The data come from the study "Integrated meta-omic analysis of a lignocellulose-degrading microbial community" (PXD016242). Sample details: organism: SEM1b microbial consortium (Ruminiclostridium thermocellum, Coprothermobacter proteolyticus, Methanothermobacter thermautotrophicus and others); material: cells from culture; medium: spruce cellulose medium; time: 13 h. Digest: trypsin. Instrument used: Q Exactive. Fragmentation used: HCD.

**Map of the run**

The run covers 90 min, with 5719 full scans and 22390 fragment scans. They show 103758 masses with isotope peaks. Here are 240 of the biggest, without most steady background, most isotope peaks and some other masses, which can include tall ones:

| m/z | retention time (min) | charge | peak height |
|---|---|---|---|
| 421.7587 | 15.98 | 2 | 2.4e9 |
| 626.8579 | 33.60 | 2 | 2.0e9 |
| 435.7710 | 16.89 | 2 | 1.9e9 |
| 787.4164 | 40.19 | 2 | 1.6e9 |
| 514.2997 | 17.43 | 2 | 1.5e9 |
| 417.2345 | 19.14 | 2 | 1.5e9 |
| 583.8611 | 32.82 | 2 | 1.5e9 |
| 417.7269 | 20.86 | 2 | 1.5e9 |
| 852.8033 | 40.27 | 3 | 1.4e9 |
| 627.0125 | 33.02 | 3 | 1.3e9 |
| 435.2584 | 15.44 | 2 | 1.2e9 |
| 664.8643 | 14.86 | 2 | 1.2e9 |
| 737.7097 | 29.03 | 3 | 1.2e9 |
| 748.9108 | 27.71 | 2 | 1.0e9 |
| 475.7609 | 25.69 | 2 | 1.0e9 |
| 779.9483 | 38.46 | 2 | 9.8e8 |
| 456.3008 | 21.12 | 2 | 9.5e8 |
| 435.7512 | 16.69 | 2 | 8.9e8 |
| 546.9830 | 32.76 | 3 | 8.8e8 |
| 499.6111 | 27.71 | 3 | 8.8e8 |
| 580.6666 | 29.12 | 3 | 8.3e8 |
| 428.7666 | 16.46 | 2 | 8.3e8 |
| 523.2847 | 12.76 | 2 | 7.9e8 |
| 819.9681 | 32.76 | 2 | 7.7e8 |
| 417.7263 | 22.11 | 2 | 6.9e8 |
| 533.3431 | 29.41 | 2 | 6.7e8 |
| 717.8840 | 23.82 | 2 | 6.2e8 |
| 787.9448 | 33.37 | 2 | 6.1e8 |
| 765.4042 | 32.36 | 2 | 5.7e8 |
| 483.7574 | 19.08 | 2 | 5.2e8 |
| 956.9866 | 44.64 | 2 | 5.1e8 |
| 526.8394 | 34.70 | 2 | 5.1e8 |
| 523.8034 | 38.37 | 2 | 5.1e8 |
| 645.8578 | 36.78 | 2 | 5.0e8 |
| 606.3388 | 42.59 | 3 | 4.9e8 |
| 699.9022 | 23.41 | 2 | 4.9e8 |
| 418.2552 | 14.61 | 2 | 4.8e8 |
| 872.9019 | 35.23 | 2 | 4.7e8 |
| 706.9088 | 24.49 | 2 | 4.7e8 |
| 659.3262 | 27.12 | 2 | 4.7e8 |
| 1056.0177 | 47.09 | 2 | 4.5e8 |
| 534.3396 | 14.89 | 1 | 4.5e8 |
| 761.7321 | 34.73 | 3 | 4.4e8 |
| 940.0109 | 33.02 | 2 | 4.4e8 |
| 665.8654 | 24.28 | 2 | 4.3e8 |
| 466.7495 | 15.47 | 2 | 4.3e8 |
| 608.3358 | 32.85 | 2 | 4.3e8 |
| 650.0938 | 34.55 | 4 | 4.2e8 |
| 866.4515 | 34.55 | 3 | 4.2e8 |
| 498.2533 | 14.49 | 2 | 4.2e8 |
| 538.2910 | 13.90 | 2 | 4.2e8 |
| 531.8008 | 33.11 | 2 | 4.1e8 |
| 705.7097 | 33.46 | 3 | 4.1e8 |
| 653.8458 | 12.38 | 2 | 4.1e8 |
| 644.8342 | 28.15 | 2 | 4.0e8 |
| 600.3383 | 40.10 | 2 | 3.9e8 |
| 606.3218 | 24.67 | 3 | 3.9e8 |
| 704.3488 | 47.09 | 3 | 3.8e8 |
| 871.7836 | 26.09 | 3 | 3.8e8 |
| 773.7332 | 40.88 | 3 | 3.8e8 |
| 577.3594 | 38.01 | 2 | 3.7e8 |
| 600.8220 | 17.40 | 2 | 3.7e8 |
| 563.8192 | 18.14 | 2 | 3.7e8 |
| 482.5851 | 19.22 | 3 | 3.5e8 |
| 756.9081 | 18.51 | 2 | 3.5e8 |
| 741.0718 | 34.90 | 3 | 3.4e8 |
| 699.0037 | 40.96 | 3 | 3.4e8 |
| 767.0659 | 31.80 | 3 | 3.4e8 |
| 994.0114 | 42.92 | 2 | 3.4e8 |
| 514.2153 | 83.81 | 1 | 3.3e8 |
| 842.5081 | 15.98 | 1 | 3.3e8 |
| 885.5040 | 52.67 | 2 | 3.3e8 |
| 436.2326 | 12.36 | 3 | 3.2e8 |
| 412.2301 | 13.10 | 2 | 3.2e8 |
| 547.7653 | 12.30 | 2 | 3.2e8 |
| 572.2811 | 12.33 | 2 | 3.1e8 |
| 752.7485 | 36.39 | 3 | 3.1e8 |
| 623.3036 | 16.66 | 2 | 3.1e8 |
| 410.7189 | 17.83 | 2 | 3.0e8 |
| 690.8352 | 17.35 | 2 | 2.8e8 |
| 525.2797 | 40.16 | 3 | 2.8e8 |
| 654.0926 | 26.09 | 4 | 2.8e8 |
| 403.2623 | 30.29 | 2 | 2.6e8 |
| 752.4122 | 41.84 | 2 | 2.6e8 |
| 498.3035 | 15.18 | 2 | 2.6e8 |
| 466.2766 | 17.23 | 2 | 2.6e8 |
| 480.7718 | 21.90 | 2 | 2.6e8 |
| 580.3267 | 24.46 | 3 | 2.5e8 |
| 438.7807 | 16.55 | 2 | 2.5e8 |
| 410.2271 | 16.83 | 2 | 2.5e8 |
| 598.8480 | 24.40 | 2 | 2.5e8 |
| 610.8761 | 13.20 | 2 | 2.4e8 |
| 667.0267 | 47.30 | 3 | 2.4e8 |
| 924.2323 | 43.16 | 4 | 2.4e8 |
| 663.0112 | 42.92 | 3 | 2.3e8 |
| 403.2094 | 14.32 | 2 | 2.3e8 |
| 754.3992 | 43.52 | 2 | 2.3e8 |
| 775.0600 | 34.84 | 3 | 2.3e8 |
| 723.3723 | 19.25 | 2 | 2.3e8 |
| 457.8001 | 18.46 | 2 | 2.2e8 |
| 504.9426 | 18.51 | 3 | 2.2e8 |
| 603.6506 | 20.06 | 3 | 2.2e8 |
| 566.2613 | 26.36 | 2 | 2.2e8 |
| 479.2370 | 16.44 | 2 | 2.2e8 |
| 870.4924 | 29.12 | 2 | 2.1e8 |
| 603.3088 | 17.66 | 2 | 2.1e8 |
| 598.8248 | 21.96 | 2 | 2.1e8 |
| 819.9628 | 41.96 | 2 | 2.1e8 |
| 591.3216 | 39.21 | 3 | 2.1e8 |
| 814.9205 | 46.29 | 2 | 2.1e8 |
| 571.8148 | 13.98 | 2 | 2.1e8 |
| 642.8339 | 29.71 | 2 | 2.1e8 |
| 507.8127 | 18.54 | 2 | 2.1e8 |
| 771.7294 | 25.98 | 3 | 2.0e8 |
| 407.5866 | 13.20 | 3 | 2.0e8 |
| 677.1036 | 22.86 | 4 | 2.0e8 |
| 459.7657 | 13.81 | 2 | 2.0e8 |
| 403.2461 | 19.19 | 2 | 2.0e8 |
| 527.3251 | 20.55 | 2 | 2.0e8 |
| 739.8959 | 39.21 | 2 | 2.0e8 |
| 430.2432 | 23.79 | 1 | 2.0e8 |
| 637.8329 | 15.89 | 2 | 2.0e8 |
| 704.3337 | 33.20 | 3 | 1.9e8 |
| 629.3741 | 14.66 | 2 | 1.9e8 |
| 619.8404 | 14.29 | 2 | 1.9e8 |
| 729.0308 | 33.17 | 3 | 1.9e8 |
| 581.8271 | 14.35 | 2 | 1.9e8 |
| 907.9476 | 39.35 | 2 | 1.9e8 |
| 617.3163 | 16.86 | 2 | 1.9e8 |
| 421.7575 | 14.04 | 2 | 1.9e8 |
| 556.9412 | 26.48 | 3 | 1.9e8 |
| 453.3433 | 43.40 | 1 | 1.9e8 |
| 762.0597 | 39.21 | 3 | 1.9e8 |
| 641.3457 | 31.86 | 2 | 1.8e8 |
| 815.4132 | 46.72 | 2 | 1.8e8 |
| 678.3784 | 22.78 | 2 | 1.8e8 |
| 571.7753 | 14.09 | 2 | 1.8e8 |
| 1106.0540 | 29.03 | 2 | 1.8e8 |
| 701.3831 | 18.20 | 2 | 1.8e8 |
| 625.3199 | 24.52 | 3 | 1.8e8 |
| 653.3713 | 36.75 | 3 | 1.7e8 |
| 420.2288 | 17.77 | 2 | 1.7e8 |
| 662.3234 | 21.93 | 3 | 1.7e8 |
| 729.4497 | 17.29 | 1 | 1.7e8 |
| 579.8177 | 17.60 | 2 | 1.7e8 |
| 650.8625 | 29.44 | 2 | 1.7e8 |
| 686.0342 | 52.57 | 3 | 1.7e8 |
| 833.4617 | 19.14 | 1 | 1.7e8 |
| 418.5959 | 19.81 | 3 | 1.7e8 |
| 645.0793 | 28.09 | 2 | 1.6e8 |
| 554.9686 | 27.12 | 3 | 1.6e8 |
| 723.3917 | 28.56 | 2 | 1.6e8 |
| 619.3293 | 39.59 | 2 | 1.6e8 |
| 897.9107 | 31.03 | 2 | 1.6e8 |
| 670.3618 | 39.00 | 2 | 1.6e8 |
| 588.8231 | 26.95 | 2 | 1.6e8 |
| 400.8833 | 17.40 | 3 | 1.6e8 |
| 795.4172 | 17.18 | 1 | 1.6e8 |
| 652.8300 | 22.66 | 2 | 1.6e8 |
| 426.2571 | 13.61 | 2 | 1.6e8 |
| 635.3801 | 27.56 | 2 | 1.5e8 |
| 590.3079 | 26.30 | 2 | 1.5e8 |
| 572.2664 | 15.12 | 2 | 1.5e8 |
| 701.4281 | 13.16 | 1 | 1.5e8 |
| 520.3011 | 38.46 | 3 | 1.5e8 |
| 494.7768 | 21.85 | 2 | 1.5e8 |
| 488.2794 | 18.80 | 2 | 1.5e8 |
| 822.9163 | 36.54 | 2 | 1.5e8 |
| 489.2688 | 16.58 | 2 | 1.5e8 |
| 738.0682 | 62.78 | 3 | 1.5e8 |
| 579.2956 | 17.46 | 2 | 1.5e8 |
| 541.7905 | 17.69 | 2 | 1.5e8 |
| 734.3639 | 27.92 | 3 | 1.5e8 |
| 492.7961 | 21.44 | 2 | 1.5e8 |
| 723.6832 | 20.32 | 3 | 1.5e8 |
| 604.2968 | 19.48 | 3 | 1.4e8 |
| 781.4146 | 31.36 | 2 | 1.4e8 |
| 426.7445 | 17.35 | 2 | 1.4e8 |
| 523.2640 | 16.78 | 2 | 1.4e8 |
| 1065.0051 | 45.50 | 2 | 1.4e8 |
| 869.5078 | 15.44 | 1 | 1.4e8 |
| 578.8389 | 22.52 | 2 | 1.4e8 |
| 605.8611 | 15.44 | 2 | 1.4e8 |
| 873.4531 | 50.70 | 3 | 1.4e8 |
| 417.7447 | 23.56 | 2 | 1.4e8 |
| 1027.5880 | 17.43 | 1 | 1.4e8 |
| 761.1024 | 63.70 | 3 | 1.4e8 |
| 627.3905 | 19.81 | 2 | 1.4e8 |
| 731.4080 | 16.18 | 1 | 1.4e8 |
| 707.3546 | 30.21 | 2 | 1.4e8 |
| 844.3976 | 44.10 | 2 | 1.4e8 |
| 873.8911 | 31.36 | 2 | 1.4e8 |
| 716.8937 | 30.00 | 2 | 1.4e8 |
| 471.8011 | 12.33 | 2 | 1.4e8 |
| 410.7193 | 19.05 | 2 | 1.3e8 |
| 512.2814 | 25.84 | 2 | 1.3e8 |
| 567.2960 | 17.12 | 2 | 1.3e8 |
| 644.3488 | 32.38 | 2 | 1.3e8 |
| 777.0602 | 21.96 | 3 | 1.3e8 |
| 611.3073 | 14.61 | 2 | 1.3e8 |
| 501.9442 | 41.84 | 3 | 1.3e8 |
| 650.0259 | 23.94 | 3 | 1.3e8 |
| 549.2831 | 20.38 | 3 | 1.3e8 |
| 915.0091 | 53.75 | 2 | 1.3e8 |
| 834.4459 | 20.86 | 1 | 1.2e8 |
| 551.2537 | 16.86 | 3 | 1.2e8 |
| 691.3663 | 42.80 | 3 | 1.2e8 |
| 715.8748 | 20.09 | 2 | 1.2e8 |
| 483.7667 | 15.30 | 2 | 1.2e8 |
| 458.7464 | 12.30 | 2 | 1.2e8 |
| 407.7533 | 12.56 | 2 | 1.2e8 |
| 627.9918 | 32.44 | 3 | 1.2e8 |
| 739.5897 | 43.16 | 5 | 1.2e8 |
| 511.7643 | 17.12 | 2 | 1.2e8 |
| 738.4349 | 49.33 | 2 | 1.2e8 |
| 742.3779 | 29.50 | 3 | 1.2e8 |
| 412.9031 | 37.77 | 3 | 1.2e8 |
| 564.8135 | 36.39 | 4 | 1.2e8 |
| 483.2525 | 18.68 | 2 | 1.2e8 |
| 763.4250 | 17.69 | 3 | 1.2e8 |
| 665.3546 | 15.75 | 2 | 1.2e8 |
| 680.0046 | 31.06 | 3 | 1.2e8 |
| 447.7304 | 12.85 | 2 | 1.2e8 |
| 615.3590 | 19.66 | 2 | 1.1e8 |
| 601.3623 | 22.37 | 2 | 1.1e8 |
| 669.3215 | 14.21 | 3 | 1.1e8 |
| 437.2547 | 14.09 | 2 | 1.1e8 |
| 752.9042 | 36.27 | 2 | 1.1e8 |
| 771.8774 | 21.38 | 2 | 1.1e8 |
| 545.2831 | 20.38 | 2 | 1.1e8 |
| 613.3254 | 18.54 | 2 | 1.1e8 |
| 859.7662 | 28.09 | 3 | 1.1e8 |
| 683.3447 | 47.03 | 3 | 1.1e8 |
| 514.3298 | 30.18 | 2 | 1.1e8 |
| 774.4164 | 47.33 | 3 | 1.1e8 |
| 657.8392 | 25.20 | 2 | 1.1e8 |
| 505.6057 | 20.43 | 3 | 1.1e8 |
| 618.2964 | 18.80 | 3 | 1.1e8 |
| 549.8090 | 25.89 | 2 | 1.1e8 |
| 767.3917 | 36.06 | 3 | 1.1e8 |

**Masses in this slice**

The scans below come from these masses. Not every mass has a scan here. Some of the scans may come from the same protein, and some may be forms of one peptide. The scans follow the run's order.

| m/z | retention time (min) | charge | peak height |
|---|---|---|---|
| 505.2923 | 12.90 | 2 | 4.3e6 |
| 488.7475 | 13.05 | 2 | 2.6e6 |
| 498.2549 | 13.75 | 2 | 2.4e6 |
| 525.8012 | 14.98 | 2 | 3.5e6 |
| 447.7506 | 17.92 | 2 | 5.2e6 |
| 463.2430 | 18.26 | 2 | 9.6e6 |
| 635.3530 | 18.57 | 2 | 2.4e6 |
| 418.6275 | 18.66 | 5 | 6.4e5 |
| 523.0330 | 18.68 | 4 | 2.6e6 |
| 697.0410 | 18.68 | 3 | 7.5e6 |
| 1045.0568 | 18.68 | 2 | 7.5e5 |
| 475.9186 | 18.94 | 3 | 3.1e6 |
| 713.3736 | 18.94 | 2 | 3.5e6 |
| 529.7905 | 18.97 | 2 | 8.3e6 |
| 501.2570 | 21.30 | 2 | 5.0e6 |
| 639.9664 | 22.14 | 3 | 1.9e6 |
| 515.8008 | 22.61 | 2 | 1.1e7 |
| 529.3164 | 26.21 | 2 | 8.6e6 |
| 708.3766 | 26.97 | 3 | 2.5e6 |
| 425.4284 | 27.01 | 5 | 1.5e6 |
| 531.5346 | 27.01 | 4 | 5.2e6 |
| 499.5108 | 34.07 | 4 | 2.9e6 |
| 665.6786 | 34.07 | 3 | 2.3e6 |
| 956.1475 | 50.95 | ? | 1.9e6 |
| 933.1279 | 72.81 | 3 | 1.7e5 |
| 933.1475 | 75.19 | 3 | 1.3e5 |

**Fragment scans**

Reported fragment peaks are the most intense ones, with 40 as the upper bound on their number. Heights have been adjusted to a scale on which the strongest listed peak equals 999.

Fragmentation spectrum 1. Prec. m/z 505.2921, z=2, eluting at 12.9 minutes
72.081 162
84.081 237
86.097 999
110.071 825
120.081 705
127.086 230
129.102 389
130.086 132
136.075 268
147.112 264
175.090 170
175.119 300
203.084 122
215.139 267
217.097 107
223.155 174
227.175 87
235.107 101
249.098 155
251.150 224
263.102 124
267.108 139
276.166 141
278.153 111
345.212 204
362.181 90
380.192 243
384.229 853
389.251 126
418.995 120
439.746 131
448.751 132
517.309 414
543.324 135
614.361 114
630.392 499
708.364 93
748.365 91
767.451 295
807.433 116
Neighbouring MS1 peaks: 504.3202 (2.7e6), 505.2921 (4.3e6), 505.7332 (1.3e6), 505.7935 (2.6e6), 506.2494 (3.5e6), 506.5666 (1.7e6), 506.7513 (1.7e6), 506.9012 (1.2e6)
Match: IEHLQITR
Conf.: very strong
Source protein: Amidohydrolase family (COPRO5265_1117, B5Y9H8, Coprothermobacter proteolyticus)
Peaks accounted for:
immonium L/I 86.097
y_6(2+) 384.229
immonium H 110.071
y_5 630.392
y_4 517.309
y_1 175.119
y_6 767.451
a_2 215.139
b_3 380.192
int(HL) 251.150
int(HL-CO) 223.155
int(EH-H2O) 249.098
y_2 276.166
int(EH) 267.108
y_7(2+) 448.751
y_7-H2O(2+) 439.746
y_3 389.251
b_3-H2O 362.181

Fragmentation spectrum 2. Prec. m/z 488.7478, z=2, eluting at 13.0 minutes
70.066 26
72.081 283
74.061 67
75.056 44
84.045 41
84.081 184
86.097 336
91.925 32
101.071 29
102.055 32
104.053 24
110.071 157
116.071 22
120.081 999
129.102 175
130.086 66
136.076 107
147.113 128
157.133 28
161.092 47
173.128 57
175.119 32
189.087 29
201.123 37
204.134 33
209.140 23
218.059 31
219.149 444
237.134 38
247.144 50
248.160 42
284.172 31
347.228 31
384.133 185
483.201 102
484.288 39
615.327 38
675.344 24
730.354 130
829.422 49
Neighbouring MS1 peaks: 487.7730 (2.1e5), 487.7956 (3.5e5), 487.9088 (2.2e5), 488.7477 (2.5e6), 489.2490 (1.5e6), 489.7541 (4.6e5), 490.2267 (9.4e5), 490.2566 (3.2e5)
Match: FVDMHVTK
Conf.: very strong
Source protein: Amidohydrolase family (COPRO5265_1117, B5Y9H8, Coprothermobacter proteolyticus)
Peaks accounted for:
immonium F 120.081
a_2 219.149
immonium V 72.081
int(DMH) 384.133
immonium K-NH3 84.081
y_1-H2O 129.102
immonium H 110.071
y_6 730.354
y_1 147.113
int(VDMH) 483.201
immonium T 74.061
y_1-NH3 130.086
int(VT-CO) 173.128
b_2 247.144
y_7 829.422
y_2 248.160
y_4 484.288
int(HV) 237.134
y_5 615.327
int(VT) 201.123
y_3 347.228
immonium M 104.053
int(HV-CO) 209.140

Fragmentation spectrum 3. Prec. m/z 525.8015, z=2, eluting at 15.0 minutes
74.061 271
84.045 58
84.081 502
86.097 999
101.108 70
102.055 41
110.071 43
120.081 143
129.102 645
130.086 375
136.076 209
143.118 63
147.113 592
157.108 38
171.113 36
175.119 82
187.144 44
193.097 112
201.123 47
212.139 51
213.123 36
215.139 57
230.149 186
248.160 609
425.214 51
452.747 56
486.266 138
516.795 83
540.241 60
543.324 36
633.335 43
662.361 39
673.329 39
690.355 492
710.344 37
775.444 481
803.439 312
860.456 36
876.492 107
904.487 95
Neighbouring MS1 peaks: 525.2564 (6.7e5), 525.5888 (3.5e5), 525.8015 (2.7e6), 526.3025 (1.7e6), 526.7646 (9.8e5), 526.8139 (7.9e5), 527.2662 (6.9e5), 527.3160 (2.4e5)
Match: RLSEFGITK
Conf.: very strong
Source protein: Amidohydrolase family (COPRO5265_1117, B5Y9H8, Coprothermobacter proteolyticus)
Peaks accounted for:
immonium L/I 86.097
y_1-H2O 129.102
y_2 248.160
y_1 147.113
immonium K-NH3 84.081
b_6 690.355
a_7 775.444
y_1-NH3 130.086
b_7 803.439
immonium T 74.061
y_2-H2O 230.149
immonium F 120.081
b_4 486.266
a_8 876.492
b_8 904.487
p-H2O(2+) 516.795
immonium K 101.108
int(GI-CO) 143.118
immonium E-H2O 84.045
int(IT) 215.139
b_8(2+) 452.747
y_4-NH3(2+) 201.123
int(IT-CO) 187.144
b_5 633.335
immonium E 102.055
a_6 662.361
b_6-NH3 673.329
int(GI) 171.113

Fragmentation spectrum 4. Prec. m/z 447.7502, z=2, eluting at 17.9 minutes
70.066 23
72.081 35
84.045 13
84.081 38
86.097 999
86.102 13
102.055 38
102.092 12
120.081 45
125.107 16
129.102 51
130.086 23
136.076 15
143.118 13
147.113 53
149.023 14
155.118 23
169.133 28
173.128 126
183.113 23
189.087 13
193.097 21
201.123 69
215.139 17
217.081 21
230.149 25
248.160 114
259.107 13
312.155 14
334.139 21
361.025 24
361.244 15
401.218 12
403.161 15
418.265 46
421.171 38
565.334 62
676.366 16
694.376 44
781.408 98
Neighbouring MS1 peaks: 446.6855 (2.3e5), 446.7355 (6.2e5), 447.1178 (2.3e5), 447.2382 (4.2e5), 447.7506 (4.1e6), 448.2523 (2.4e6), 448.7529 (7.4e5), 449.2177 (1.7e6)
Match: LSEFGITK
Conf.: very strong
Source protein: Amidohydrolase family (COPRO5265_1117, B5Y9H8, Coprothermobacter proteolyticus)
Peaks accounted for:
immonium L/I 86.097
a_2 173.128
y_2 248.160
y_7 781.408
b_2 201.123
y_5 565.334
y_1 147.113
y_1-H2O 129.102
y_4 418.265
immonium F 120.081
y_6 694.376
int(SEFG) 421.171
immonium K-NH3 84.081
immonium E 102.055
y_2-H2O 230.149
b_2-H2O 183.113
y_1-NH3 130.086
int(SE) 217.081
int(EFG) 334.139
int(IT) 215.139
y_6-H2O 676.366
y_3 361.244
b_3-H2O 312.155
int(SE-CO) 189.087
immonium E-H2O 84.045

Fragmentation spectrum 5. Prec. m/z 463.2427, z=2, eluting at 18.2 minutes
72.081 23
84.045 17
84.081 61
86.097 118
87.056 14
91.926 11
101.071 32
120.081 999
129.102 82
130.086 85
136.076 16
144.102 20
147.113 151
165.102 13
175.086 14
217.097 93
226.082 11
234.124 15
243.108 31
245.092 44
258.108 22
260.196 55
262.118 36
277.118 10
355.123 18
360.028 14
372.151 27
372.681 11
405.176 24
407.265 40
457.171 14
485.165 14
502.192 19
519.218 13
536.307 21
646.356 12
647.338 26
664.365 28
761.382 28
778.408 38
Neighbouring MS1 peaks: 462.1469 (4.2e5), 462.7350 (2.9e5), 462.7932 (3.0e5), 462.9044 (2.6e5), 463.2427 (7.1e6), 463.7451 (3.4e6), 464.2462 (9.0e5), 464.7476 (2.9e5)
Match: FNQEFLK
Conf.: very strong
Source protein: Amidohydrolase family (COPRO5265_1117, B5Y9H8, Coprothermobacter proteolyticus)
Peaks accounted for:
immonium F 120.081
y_1 147.113
immonium L/I 86.097
y_1-NH3 130.086
y_1-H2O 129.102
immonium K-NH3 84.081
y_2 260.196
b_2-NH3 245.092
y_3 407.265
y_6 778.408
b_2 262.118
immonium Q 101.071
int(NQ) 243.108
y_5 664.365
y_6-NH3 761.382
int(NQE) 372.151
y_5-NH3 647.338
int(QEF) 405.176
int(QE) 258.108
y_4 536.307
b_4-NH3 502.192
immonium E-H2O 84.045
a_2 234.124
immonium N 87.056
b_4 519.218
y_5-H2O 646.356
int(EF) 277.118

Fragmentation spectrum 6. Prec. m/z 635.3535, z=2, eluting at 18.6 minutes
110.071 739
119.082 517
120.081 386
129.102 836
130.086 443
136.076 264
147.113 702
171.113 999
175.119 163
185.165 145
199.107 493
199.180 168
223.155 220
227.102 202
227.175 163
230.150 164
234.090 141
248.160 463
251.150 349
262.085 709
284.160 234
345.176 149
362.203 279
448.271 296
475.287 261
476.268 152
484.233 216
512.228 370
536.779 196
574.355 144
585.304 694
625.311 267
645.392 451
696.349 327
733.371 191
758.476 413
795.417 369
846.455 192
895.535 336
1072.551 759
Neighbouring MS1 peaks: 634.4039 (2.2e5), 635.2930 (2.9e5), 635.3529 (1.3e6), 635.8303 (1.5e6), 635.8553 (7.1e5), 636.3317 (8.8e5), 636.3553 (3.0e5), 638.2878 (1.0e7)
Match: TC(+57.02)LHLAVLNTK
Conf.: very strong
Source protein: Amidohydrolase family (COPRO5265_1117, B5Y9H8, Coprothermobacter proteolyticus)
Peaks accounted for:
int(AV) 171.113
y_1-H2O 129.102
immonium H 110.071
b_2 262.085
y_1 147.113
y_2 248.160
y_6 645.392
y_1-NH3 130.086
y_7 758.476
b_4 512.228
b_7 795.417
int(LH) 251.150
y_8 895.535
b_6 696.349
y_8(2+) 448.271
y_3 362.203
b_5 625.311
y_4 475.287
int(LH-CO) 223.155
a_4 484.233
y_2-H2O 230.150
y_3-NH3 345.176
y_5 574.355
a_2 234.090

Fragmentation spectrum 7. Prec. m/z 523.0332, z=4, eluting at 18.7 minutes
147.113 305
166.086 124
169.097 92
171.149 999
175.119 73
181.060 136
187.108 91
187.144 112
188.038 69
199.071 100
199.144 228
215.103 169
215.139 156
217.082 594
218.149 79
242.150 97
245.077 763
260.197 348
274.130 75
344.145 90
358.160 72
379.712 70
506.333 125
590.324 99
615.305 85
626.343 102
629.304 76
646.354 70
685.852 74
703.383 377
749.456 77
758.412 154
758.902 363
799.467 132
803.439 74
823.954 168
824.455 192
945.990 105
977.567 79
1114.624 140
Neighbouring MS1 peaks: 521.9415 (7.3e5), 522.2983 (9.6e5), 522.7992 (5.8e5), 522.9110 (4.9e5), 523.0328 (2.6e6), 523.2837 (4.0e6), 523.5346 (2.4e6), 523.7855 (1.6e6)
Match: VVDELQGPHHLDKDFVLK
Conf.: very strong
Source protein: Amidohydrolase family (COPRO5265_1117, B5Y9H8, Coprothermobacter proteolyticus)
Peaks accounted for:
a_2 171.149
int(DE) 245.077
int(DE-CO) 217.082
y_12(2+) 703.383
y_13-NH3(2+) 758.902
y_2 260.197
y_1 147.113
b_2 199.144
y_14(2+) iso1 824.455
int(VD) 215.103
y_14(2+) 823.954
y_13-H2O(2+) 758.412
y_9 1114.624
y_4 506.333
y_16(2+) 945.990
y_10(2+) 626.343
int(LQ) 242.150
int(VD-CO) 187.108
int(VDE) 344.145
y_8 977.567
y_6 749.456
int(DEL) 358.160

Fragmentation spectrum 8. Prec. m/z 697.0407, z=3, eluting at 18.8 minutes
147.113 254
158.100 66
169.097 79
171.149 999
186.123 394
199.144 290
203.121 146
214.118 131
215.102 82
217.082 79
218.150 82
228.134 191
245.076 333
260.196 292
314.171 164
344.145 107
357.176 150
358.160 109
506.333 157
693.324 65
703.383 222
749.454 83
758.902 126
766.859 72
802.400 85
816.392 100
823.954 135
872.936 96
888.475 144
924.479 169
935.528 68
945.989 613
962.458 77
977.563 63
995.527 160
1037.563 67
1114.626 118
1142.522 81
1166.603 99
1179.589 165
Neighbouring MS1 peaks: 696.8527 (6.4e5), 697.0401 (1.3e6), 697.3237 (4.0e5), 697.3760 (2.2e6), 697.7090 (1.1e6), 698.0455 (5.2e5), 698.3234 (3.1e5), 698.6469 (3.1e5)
The same neutral mass as scan 7, at another charge and at about the same time. Recurring here: scan 7's y_2, y_4, y_6, y_8, y_9, y_12(2+), y_14(2+) and y_16(2+).
Match: VVDELQGPHHLDKDFVLK
Conf.: very strong
Source protein: Amidohydrolase family (COPRO5265_1117, B5Y9H8, Coprothermobacter proteolyticus)
Peaks accounted for:
a_2 171.149
y_16(2+) 945.989
int(DE) 245.076
y_2 260.196
b_2 199.144
y_1 147.113
y_12(2+) 703.383
b_3 314.171
y_17(2+) 995.527
y_4 506.333
y_15(2+) 888.475
y_14(2+) 823.954
y_13-NH3(2+) 758.902
y_9 1114.626
int(DEL) 358.160
int(VDE) 344.145
y_6 749.454
int(VD) 215.102
int(DE-CO) 217.082
y_8 977.563
Another precursor seems to contribute: VQEIGSITAQYGK, 2+, precursor 697.37. Ions: b_2 228.134, b_3 357.176, y_9 924.479, y_10 1037.563, y_11 1166.603

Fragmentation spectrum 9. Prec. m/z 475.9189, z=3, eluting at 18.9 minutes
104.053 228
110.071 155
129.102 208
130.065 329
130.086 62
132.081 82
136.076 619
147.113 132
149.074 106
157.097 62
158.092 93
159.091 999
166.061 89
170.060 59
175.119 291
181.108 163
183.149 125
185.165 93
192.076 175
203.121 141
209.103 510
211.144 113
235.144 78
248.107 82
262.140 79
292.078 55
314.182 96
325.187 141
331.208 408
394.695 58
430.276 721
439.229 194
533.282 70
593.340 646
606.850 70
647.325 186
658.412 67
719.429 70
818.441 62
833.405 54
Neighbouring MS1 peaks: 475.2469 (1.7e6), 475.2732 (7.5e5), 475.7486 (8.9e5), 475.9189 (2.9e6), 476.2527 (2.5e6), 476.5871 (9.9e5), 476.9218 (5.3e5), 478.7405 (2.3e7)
Match: AHPLNNWYVGVR
Conf.: very strong
Source protein: Amidohydrolase family (COPRO5265_1117, B5Y9H8, Coprothermobacter proteolyticus)
Peaks accounted for:
immonium W 159.091
y_4 430.276
y_5 593.340
immonium Y 136.076
b_2 209.103
y_3 331.208
y_1 175.119
int(VG-CO) 129.102
int(PLNN) 439.229
b_6 647.325
a_2 181.108
immonium H 110.071
int(PLN) 325.187
int(PL-CO) 183.149
int(PL) 211.144
y_3-NH3 314.182
y_1-NH3 158.092
b_5 533.282
int(VG) 157.097
b_7 833.405

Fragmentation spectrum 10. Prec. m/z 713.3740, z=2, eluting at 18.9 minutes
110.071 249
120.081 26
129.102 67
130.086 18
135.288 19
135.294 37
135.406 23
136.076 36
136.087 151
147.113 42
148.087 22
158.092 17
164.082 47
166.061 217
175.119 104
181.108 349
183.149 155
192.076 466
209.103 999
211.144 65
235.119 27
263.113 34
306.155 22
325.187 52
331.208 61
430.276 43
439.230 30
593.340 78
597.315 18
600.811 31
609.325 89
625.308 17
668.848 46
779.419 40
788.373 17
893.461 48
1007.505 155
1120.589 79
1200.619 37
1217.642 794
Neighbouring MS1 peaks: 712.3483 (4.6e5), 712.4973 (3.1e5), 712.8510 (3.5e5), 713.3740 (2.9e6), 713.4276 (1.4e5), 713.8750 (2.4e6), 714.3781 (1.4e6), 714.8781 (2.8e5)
The same neutral mass as scan 9, in a different charge state and at about the same time. The peaks in common include that scan's b_2, y_1, y_3, y_4 and y_5.
Match: AHPLNNWYVGVR
Conf.: very strong
Source protein: Amidohydrolase family (COPRO5265_1117, B5Y9H8, Coprothermobacter proteolyticus)
Peaks accounted for:
b_2 209.103
y_10 1217.642
a_2 181.108
immonium H 110.071
int(PL-CO) 183.149
y_8 1007.505
y_1 175.119
y_10(2+) 609.325
y_9 1120.589
y_5 593.340
int(PL) 211.144
y_3 331.208
int(PLN) 325.187
y_7 893.461
y_4 430.276
y_6 779.419
y_10-NH3 1200.619
immonium Y 136.076
y_10-NH3(2+) 600.811
int(PLNN) 439.230
int(HP) 235.119
b_3 306.155
y_1-NH3 158.092
int(PLNNW) 625.308
int(PLNNWY) 788.373

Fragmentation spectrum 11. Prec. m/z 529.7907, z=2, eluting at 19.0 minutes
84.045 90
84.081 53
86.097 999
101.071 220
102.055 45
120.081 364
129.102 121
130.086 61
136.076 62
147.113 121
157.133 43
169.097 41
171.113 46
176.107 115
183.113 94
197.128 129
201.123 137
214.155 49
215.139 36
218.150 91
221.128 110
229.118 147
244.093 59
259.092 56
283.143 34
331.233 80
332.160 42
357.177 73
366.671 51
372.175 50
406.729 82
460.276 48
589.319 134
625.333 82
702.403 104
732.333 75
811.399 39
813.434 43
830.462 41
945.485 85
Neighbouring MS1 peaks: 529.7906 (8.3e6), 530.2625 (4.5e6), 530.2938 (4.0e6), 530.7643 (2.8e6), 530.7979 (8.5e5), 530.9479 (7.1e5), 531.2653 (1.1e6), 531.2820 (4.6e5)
Match: LDQIEELAK
Conf.: very strong
Source protein: Amidohydrolase family (COPRO5265_1117, B5Y9H8, Coprothermobacter proteolyticus)
Peaks accounted for:
immonium L/I 86.097
immonium Q 101.071
b_2 229.118
a_2 201.123
y_5 589.319
y_1 147.113
y_1-H2O 129.102
y_6 702.403
y_2 218.150
immonium E-H2O 84.045
y_8 945.485
y_7-H2O(2+) 406.729
y_3 331.233
b_3 357.177
y_1-NH3 130.086
int(DQ) 244.093
int(EE) 259.092
immonium K-NH3 84.081
int(IEE) 372.175
y_4 460.276
immonium E 102.055
y_7-NH3 813.434
y_7 830.462

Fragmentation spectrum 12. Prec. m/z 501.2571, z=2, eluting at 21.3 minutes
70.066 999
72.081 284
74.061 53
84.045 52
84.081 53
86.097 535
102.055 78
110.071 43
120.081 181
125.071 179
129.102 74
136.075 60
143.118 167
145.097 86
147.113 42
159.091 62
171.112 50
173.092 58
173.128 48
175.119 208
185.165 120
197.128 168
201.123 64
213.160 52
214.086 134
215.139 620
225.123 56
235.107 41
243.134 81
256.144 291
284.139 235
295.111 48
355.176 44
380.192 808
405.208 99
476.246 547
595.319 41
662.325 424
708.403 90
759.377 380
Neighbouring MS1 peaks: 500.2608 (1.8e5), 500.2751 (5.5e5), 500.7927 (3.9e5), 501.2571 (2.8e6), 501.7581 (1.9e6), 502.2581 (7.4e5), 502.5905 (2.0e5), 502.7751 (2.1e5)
Match: ELPWATER
Conf.: very strong
Source protein: Amidohydrolase family (COPRO5265_1117, B5Y9H8, Coprothermobacter proteolyticus)
Peaks accounted for:
immonium P 70.066
y_6(2+) 380.192
a_2 215.139
y_4 476.246
immonium L/I 86.097
y_5 662.325
y_6 759.377
int(PW-CO) 256.144
int(PW) 284.139
y_1 175.119
y_3 405.208
int(AT-CO) 145.097
b_2 243.134
a_1 102.055
immonium W 159.091
int(AT) 173.092
b_2-H2O 225.123
immonium T 74.061
immonium E-H2O 84.045
int(PWA) 355.176

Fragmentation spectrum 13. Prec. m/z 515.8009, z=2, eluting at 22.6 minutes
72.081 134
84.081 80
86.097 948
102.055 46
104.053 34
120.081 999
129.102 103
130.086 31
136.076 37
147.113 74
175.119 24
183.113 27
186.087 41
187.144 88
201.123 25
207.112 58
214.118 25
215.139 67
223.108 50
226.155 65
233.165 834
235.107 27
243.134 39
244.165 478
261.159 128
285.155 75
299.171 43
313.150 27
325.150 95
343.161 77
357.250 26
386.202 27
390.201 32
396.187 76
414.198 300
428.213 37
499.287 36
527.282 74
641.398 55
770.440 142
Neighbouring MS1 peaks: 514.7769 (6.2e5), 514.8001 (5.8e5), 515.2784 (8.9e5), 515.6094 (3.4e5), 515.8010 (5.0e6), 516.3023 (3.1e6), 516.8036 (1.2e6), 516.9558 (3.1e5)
Match: FIEVNAIPK
Conf.: very strong
Source protein: Amidohydrolase family (COPRO5265_1117, B5Y9H8, Coprothermobacter proteolyticus)
Peaks accounted for:
immonium F 120.081
immonium L/I 86.097
a_2 233.165
y_2 244.165
int(EVNA) 414.198
y_7 770.440
immonium V 72.081
b_2 261.159
y_1-H2O 129.102
int(EVN-H2O) 325.150
immonium K-NH3 84.081
int(EVN) 343.161
int(VNA) 285.155
y_1 147.113
int(IE-CO) 215.139
y_2-H2O 226.155
y_6 641.398
immonium E 102.055
int(NAI) 299.171
int(NA) 186.087
int(IE) 243.134
b_3 390.201
y_1-NH3 130.086
y_3 357.250
int(VN) 214.118

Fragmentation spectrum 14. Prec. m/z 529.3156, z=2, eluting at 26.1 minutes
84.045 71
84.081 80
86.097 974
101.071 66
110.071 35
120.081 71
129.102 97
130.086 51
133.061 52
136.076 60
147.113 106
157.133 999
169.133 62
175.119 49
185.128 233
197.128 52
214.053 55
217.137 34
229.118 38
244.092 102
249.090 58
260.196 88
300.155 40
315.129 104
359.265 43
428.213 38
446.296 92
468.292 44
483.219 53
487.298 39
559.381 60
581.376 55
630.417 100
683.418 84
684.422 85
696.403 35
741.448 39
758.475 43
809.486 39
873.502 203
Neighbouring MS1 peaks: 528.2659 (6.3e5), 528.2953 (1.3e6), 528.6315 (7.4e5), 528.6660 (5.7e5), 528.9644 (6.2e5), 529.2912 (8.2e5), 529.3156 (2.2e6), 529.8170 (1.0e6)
Match: AIDQALSVLK
Conf.: very strong
Source protein: Amidohydrolase family (COPRO5265_1117, B5Y9H8, Coprothermobacter proteolyticus)
Peaks accounted for:
a_2 157.133
immonium L/I 86.097
b_2 185.128
y_8 873.502
y_1 147.113
int(DQA) 315.129
int(DQ) 244.092
y_6 630.417
y_1-H2O 129.102
y_4 446.296
y_2 260.196
immonium K-NH3 84.081
immonium Q-NH3 84.045
immonium Q 101.071
y_5 559.381
y_1-NH3 130.086
y_7 758.475
y_3 359.265
b_3 300.155
y_7-NH3 741.448
int(ID) 229.118
b_4 428.213
Another precursor seems to contribute: TM(+15.99)IDLPVPR, 2+, precursor 529.29. Ions: y_1 175.119, b_2 249.090, y_4 468.292, y_5 581.376, y_6 696.403, y_7 809.486

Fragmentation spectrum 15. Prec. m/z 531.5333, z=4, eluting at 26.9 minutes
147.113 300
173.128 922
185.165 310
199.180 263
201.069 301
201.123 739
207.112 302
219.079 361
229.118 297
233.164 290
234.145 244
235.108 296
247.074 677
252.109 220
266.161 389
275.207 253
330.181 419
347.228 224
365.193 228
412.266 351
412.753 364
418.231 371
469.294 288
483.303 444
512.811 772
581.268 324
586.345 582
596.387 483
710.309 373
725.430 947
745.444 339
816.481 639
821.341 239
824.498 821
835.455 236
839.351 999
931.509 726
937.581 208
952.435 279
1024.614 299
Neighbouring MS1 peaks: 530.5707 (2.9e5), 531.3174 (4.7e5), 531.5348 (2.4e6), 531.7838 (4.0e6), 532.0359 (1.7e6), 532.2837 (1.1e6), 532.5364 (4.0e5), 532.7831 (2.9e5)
Match: LNHTDEELFSLVELAHKK
Conf.: very strong
Source protein: Amidohydrolase family (COPRO5265_1117, B5Y9H8, Coprothermobacter proteolyticus)
Peaks accounted for:
b_7 839.351
y_6 725.430
int(SL-CO) 173.128
y_7 824.498
y_9(2+) 512.811
int(SL) 201.123
y_10(2+) 586.345
y_5 596.387
y_4 483.303
int(HK) 266.161
b_6 710.309
y_7(2+) 412.753
y_3 412.266
b_5 581.268
int(FS-CO) 207.112
y_1 147.113
y_9 1024.614
int(VE) 229.118
int(FS) 235.108
y_8(2+) 469.294
b_8 952.435
y_2 275.207
b_7-H2O 821.341
b_3 365.193
int(NH) 252.109
y_8 937.581

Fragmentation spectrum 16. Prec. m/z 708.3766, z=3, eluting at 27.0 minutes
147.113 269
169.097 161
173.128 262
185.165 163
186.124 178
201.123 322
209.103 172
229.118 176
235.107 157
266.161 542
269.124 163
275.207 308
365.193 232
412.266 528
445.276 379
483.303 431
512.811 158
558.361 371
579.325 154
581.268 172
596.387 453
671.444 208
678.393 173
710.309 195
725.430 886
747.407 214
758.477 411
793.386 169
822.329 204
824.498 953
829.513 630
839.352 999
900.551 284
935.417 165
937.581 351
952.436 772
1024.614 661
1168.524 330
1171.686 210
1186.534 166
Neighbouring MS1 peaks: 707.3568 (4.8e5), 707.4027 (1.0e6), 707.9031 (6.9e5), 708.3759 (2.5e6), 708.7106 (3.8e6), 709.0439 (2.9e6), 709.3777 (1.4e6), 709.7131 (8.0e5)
Same neutral mass as scan 15, at another charge and at about the same time. The peaks in common include scan 15's y_3, y_4, y_5, y_6, y_7, y_8, y_9 and y_9(2+).
Match: LNHTDEELFSLVELAHKK
Conf.: very strong
Source protein: Amidohydrolase family (COPRO5265_1117, B5Y9H8, Coprothermobacter proteolyticus)
Peaks accounted for:
b_7 839.352
y_7 824.498
y_6 725.430
b_8 952.436
y_9 1024.614
int(HK) 266.161
y_3 412.266
y_5 596.387
y_4 483.303
y_8 937.581
b_10-H2O 1168.524
int(SL) 201.123
y_2 275.207
y_1 147.113
int(SL-CO) 173.128
b_3 365.193
y_10 1171.686
b_7-NH3 822.329
b_6 710.309
int(VE) 229.118
int(AH) 209.103
b_5 581.268
b_10 1186.534
b_8-NH3 935.417
y_9(2+) 512.811
int(FS) 235.107

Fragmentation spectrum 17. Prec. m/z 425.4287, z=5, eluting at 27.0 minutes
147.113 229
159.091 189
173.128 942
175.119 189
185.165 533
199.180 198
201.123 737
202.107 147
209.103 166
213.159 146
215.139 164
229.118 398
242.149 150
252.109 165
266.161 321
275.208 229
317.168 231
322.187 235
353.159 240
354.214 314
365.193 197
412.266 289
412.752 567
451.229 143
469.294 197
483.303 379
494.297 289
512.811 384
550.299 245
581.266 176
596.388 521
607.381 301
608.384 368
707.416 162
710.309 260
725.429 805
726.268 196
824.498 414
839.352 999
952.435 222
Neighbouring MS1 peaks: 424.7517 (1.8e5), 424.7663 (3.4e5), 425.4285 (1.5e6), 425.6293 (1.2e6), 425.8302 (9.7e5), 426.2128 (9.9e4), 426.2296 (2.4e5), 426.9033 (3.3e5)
Same neutral mass as scan 16, at another charge and at about the same time. Recurring here: scan 16's y_1, y_2, y_3, y_4, y_5, y_6, y_7 and y_9(2+).
Match: LNHTDEELFSLVELAHKK
Conf.: very strong
Source protein: Amidohydrolase family (COPRO5265_1117, B5Y9H8, Coprothermobacter proteolyticus)
Peaks accounted for:
b_7 839.352
int(SL-CO) 173.128
y_6 725.429
int(SL) 201.123
y_7(2+) 412.752
int(LV-CO) 185.165
y_5 596.388
y_7 824.498
int(VE) 229.118
y_9(2+) 512.811
y_4 483.303
int(HK) 266.161
y_6-H2O(2+) 354.214
y_3 412.266
b_6 710.309
int(NHT) 353.159
int(LAH) 322.187
y_2 275.208
y_1 147.113
b_8 952.435
b_3 365.193
y_8(2+) 469.294
b_5 581.266
int(AH) 209.103
int(NH) 252.109
int(LV) 213.159
int(ELAH) 451.229

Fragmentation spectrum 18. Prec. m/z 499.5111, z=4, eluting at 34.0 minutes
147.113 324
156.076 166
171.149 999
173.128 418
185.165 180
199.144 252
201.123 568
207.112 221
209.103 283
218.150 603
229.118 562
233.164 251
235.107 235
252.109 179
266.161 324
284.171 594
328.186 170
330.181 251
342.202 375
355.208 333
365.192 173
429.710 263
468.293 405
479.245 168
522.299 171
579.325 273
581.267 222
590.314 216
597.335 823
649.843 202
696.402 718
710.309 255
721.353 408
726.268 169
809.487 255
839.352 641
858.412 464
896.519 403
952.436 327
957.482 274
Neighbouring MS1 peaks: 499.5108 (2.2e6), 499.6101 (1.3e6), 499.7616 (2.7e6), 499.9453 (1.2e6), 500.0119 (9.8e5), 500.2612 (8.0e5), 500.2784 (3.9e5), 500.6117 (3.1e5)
Against scan 15, the neutral mass is about 128.09 Da lighter. Shared peaks include scan 15's b_3, b_5, b_6, b_7, b_8 and y_1. Moved by the same mass: that scan's y_3 to 284.171 (y_2 here), y_4 to 355.208 (y_3 here), y_5 to 468.293 (y_4 here), y_6 to 597.335 (y_5 here), y_7 to 696.402 (y_6 here).
Match: LNHTDEELFSLVELAHK
Conf.: very strong
Source protein: Amidohydrolase family (COPRO5265_1117, B5Y9H8, Coprothermobacter proteolyticus)
Peaks accounted for:
y_5 597.335
y_6 696.402
b_7 839.352
y_2 284.171
int(SL) 201.123
int(VE) 229.118
int(SL-CO) 173.128
y_4 468.293
y_8 896.519
int(LVE) 342.202
y_3 355.208
b_8 952.436
y_2-H2O 266.161
y_1 147.113
int(AH) 209.103
y_5-H2O 579.325
y_7 809.487
b_6 710.309
int(FS) 235.107
b_5 581.267
int(FS-CO) 207.112
int(NH) 252.109
b_3 365.192
y_9(2+) 522.299
Another precursor seems to contribute: VVDLIVHMASVDAK, 3+, precursor 499.61. Ions: b_2 199.144, y_2 218.150, y_6 590.314, y_7 721.353, y_8 858.412, y_9 957.482

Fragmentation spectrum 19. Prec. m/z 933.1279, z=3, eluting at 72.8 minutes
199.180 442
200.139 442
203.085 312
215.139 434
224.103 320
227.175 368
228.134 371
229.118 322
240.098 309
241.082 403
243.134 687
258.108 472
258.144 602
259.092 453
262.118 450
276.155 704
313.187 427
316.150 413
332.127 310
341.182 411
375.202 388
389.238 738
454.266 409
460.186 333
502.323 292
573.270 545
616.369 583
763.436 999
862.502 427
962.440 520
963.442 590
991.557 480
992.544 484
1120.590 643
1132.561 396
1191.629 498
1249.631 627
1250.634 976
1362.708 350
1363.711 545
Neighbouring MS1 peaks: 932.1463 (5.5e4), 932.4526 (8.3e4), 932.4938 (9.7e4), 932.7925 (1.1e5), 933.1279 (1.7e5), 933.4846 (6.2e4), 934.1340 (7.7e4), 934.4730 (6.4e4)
Match: AMEQLGFNAPSGVLLEEEVFNLMEK via the M+2 peak
Conf.: strong
Source protein: Amidohydrolase family (COPRO5265_1117, B5Y9H8, Coprothermobacter proteolyticus)
Peaks accounted for:
y_2 276.155
y_2-H2O 258.144
b_9 iso1 963.442
b_5 573.270
b_9 962.440
b_4 460.186
b_2 203.085
b_3 332.127

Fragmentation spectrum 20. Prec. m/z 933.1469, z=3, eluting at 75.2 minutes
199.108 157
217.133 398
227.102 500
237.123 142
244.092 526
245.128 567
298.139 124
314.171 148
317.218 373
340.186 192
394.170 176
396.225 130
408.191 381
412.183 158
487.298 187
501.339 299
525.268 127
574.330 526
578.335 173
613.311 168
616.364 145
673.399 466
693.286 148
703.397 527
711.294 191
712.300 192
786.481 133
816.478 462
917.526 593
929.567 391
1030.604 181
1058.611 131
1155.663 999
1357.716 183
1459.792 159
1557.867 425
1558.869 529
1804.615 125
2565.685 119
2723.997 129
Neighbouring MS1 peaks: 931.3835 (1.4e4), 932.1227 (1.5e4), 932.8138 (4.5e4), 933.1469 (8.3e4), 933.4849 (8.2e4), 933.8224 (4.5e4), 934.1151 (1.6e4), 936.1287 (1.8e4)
Match: ENVSLLAGFPFYTSDPELLSDALGLK via the M+1 peak
Conf.: strong
Source protein: Amidohydrolase family (COPRO5265_1117, B5Y9H8, Coprothermobacter proteolyticus)
Peaks accounted for:
y_11 1155.663
y_7 703.397
b_2 244.092
y_8 816.478
y_9 929.567
int(PFY) 408.191
y_3 317.218
y_5 501.339
int(PFYTSD) iso1 712.300
int(PEL) 340.186
int(PFYTSD) 711.294
y_13 1357.716
y_11(2+) 578.335
b_4-H2O 412.183
y_6 616.364
y_10 1058.611
b_5-H2O 525.268

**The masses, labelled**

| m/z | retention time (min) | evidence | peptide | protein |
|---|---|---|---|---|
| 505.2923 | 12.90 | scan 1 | IEHLQITR | Amidohydrolase family (B5Y9H8) |
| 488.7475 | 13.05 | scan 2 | FVDMHVTK | Amidohydrolase family (B5Y9H8) |
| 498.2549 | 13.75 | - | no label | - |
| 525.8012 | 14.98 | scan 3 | RLSEFGITK | Amidohydrolase family (B5Y9H8) |
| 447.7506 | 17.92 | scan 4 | LSEFGITK | Amidohydrolase family (B5Y9H8) |
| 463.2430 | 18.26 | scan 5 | FNQEFLK | Amidohydrolase family (B5Y9H8) |
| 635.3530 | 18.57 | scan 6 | TC(+57.02)LHLAVLNTK | Amidohydrolase family (B5Y9H8) |
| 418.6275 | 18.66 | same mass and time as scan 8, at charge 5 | VVDELQGPHHLDKDFVLK | Amidohydrolase family (B5Y9H8) |
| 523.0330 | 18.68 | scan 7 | VVDELQGPHHLDKDFVLK | Amidohydrolase family (B5Y9H8) |
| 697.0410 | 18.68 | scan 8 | VVDELQGPHHLDKDFVLK | Amidohydrolase family (B5Y9H8) |
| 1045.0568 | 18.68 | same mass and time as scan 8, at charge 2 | VVDELQGPHHLDKDFVLK | Amidohydrolase family (B5Y9H8) |
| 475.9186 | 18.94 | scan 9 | AHPLNNWYVGVR | Amidohydrolase family (B5Y9H8) |
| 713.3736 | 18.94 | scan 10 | AHPLNNWYVGVR | Amidohydrolase family (B5Y9H8) |
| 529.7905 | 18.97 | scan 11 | LDQIEELAK | Amidohydrolase family (B5Y9H8) |
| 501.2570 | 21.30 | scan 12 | ELPWATER | Amidohydrolase family (B5Y9H8) |
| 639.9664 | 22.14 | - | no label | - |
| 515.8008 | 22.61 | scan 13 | FIEVNAIPK | Amidohydrolase family (B5Y9H8) |
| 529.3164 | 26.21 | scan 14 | AIDQALSVLK | Amidohydrolase family (B5Y9H8) |
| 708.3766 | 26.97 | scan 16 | LNHTDEELFSLVELAHKK | Amidohydrolase family (B5Y9H8) |
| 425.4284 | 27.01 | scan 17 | LNHTDEELFSLVELAHKK | Amidohydrolase family (B5Y9H8) |
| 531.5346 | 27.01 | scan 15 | LNHTDEELFSLVELAHKK | Amidohydrolase family (B5Y9H8) |
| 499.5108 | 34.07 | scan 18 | LNHTDEELFSLVELAHK | Amidohydrolase family (B5Y9H8) |
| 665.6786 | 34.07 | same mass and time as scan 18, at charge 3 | LNHTDEELFSLVELAHK | Amidohydrolase family (B5Y9H8) |
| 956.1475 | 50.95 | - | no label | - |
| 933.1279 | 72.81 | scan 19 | AMEQLGFNAPSGVLLEEEVFNLMEK via the M+2 peak | Amidohydrolase family (B5Y9H8) |
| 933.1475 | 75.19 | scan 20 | ENVSLLAGFPFYTSDPELLSDALGLK via the M+1 peak | Amidohydrolase family (B5Y9H8) |

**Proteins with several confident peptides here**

- Scans 1, 2, 3, 4, 5, 6, 7, 8, 9, 10, 11, 12, 13, 14, 15, 16, 17, 18, 19 and 20: 16 peptides of Amidohydrolase family (COPRO5265_1117, B5Y9H8, Coprothermobacter proteolyticus). These scans cover residues 37-55, 79-123, 133-175, 203-220, 233-242, 251-267, 281-288 and 328-345 of its 361 residues.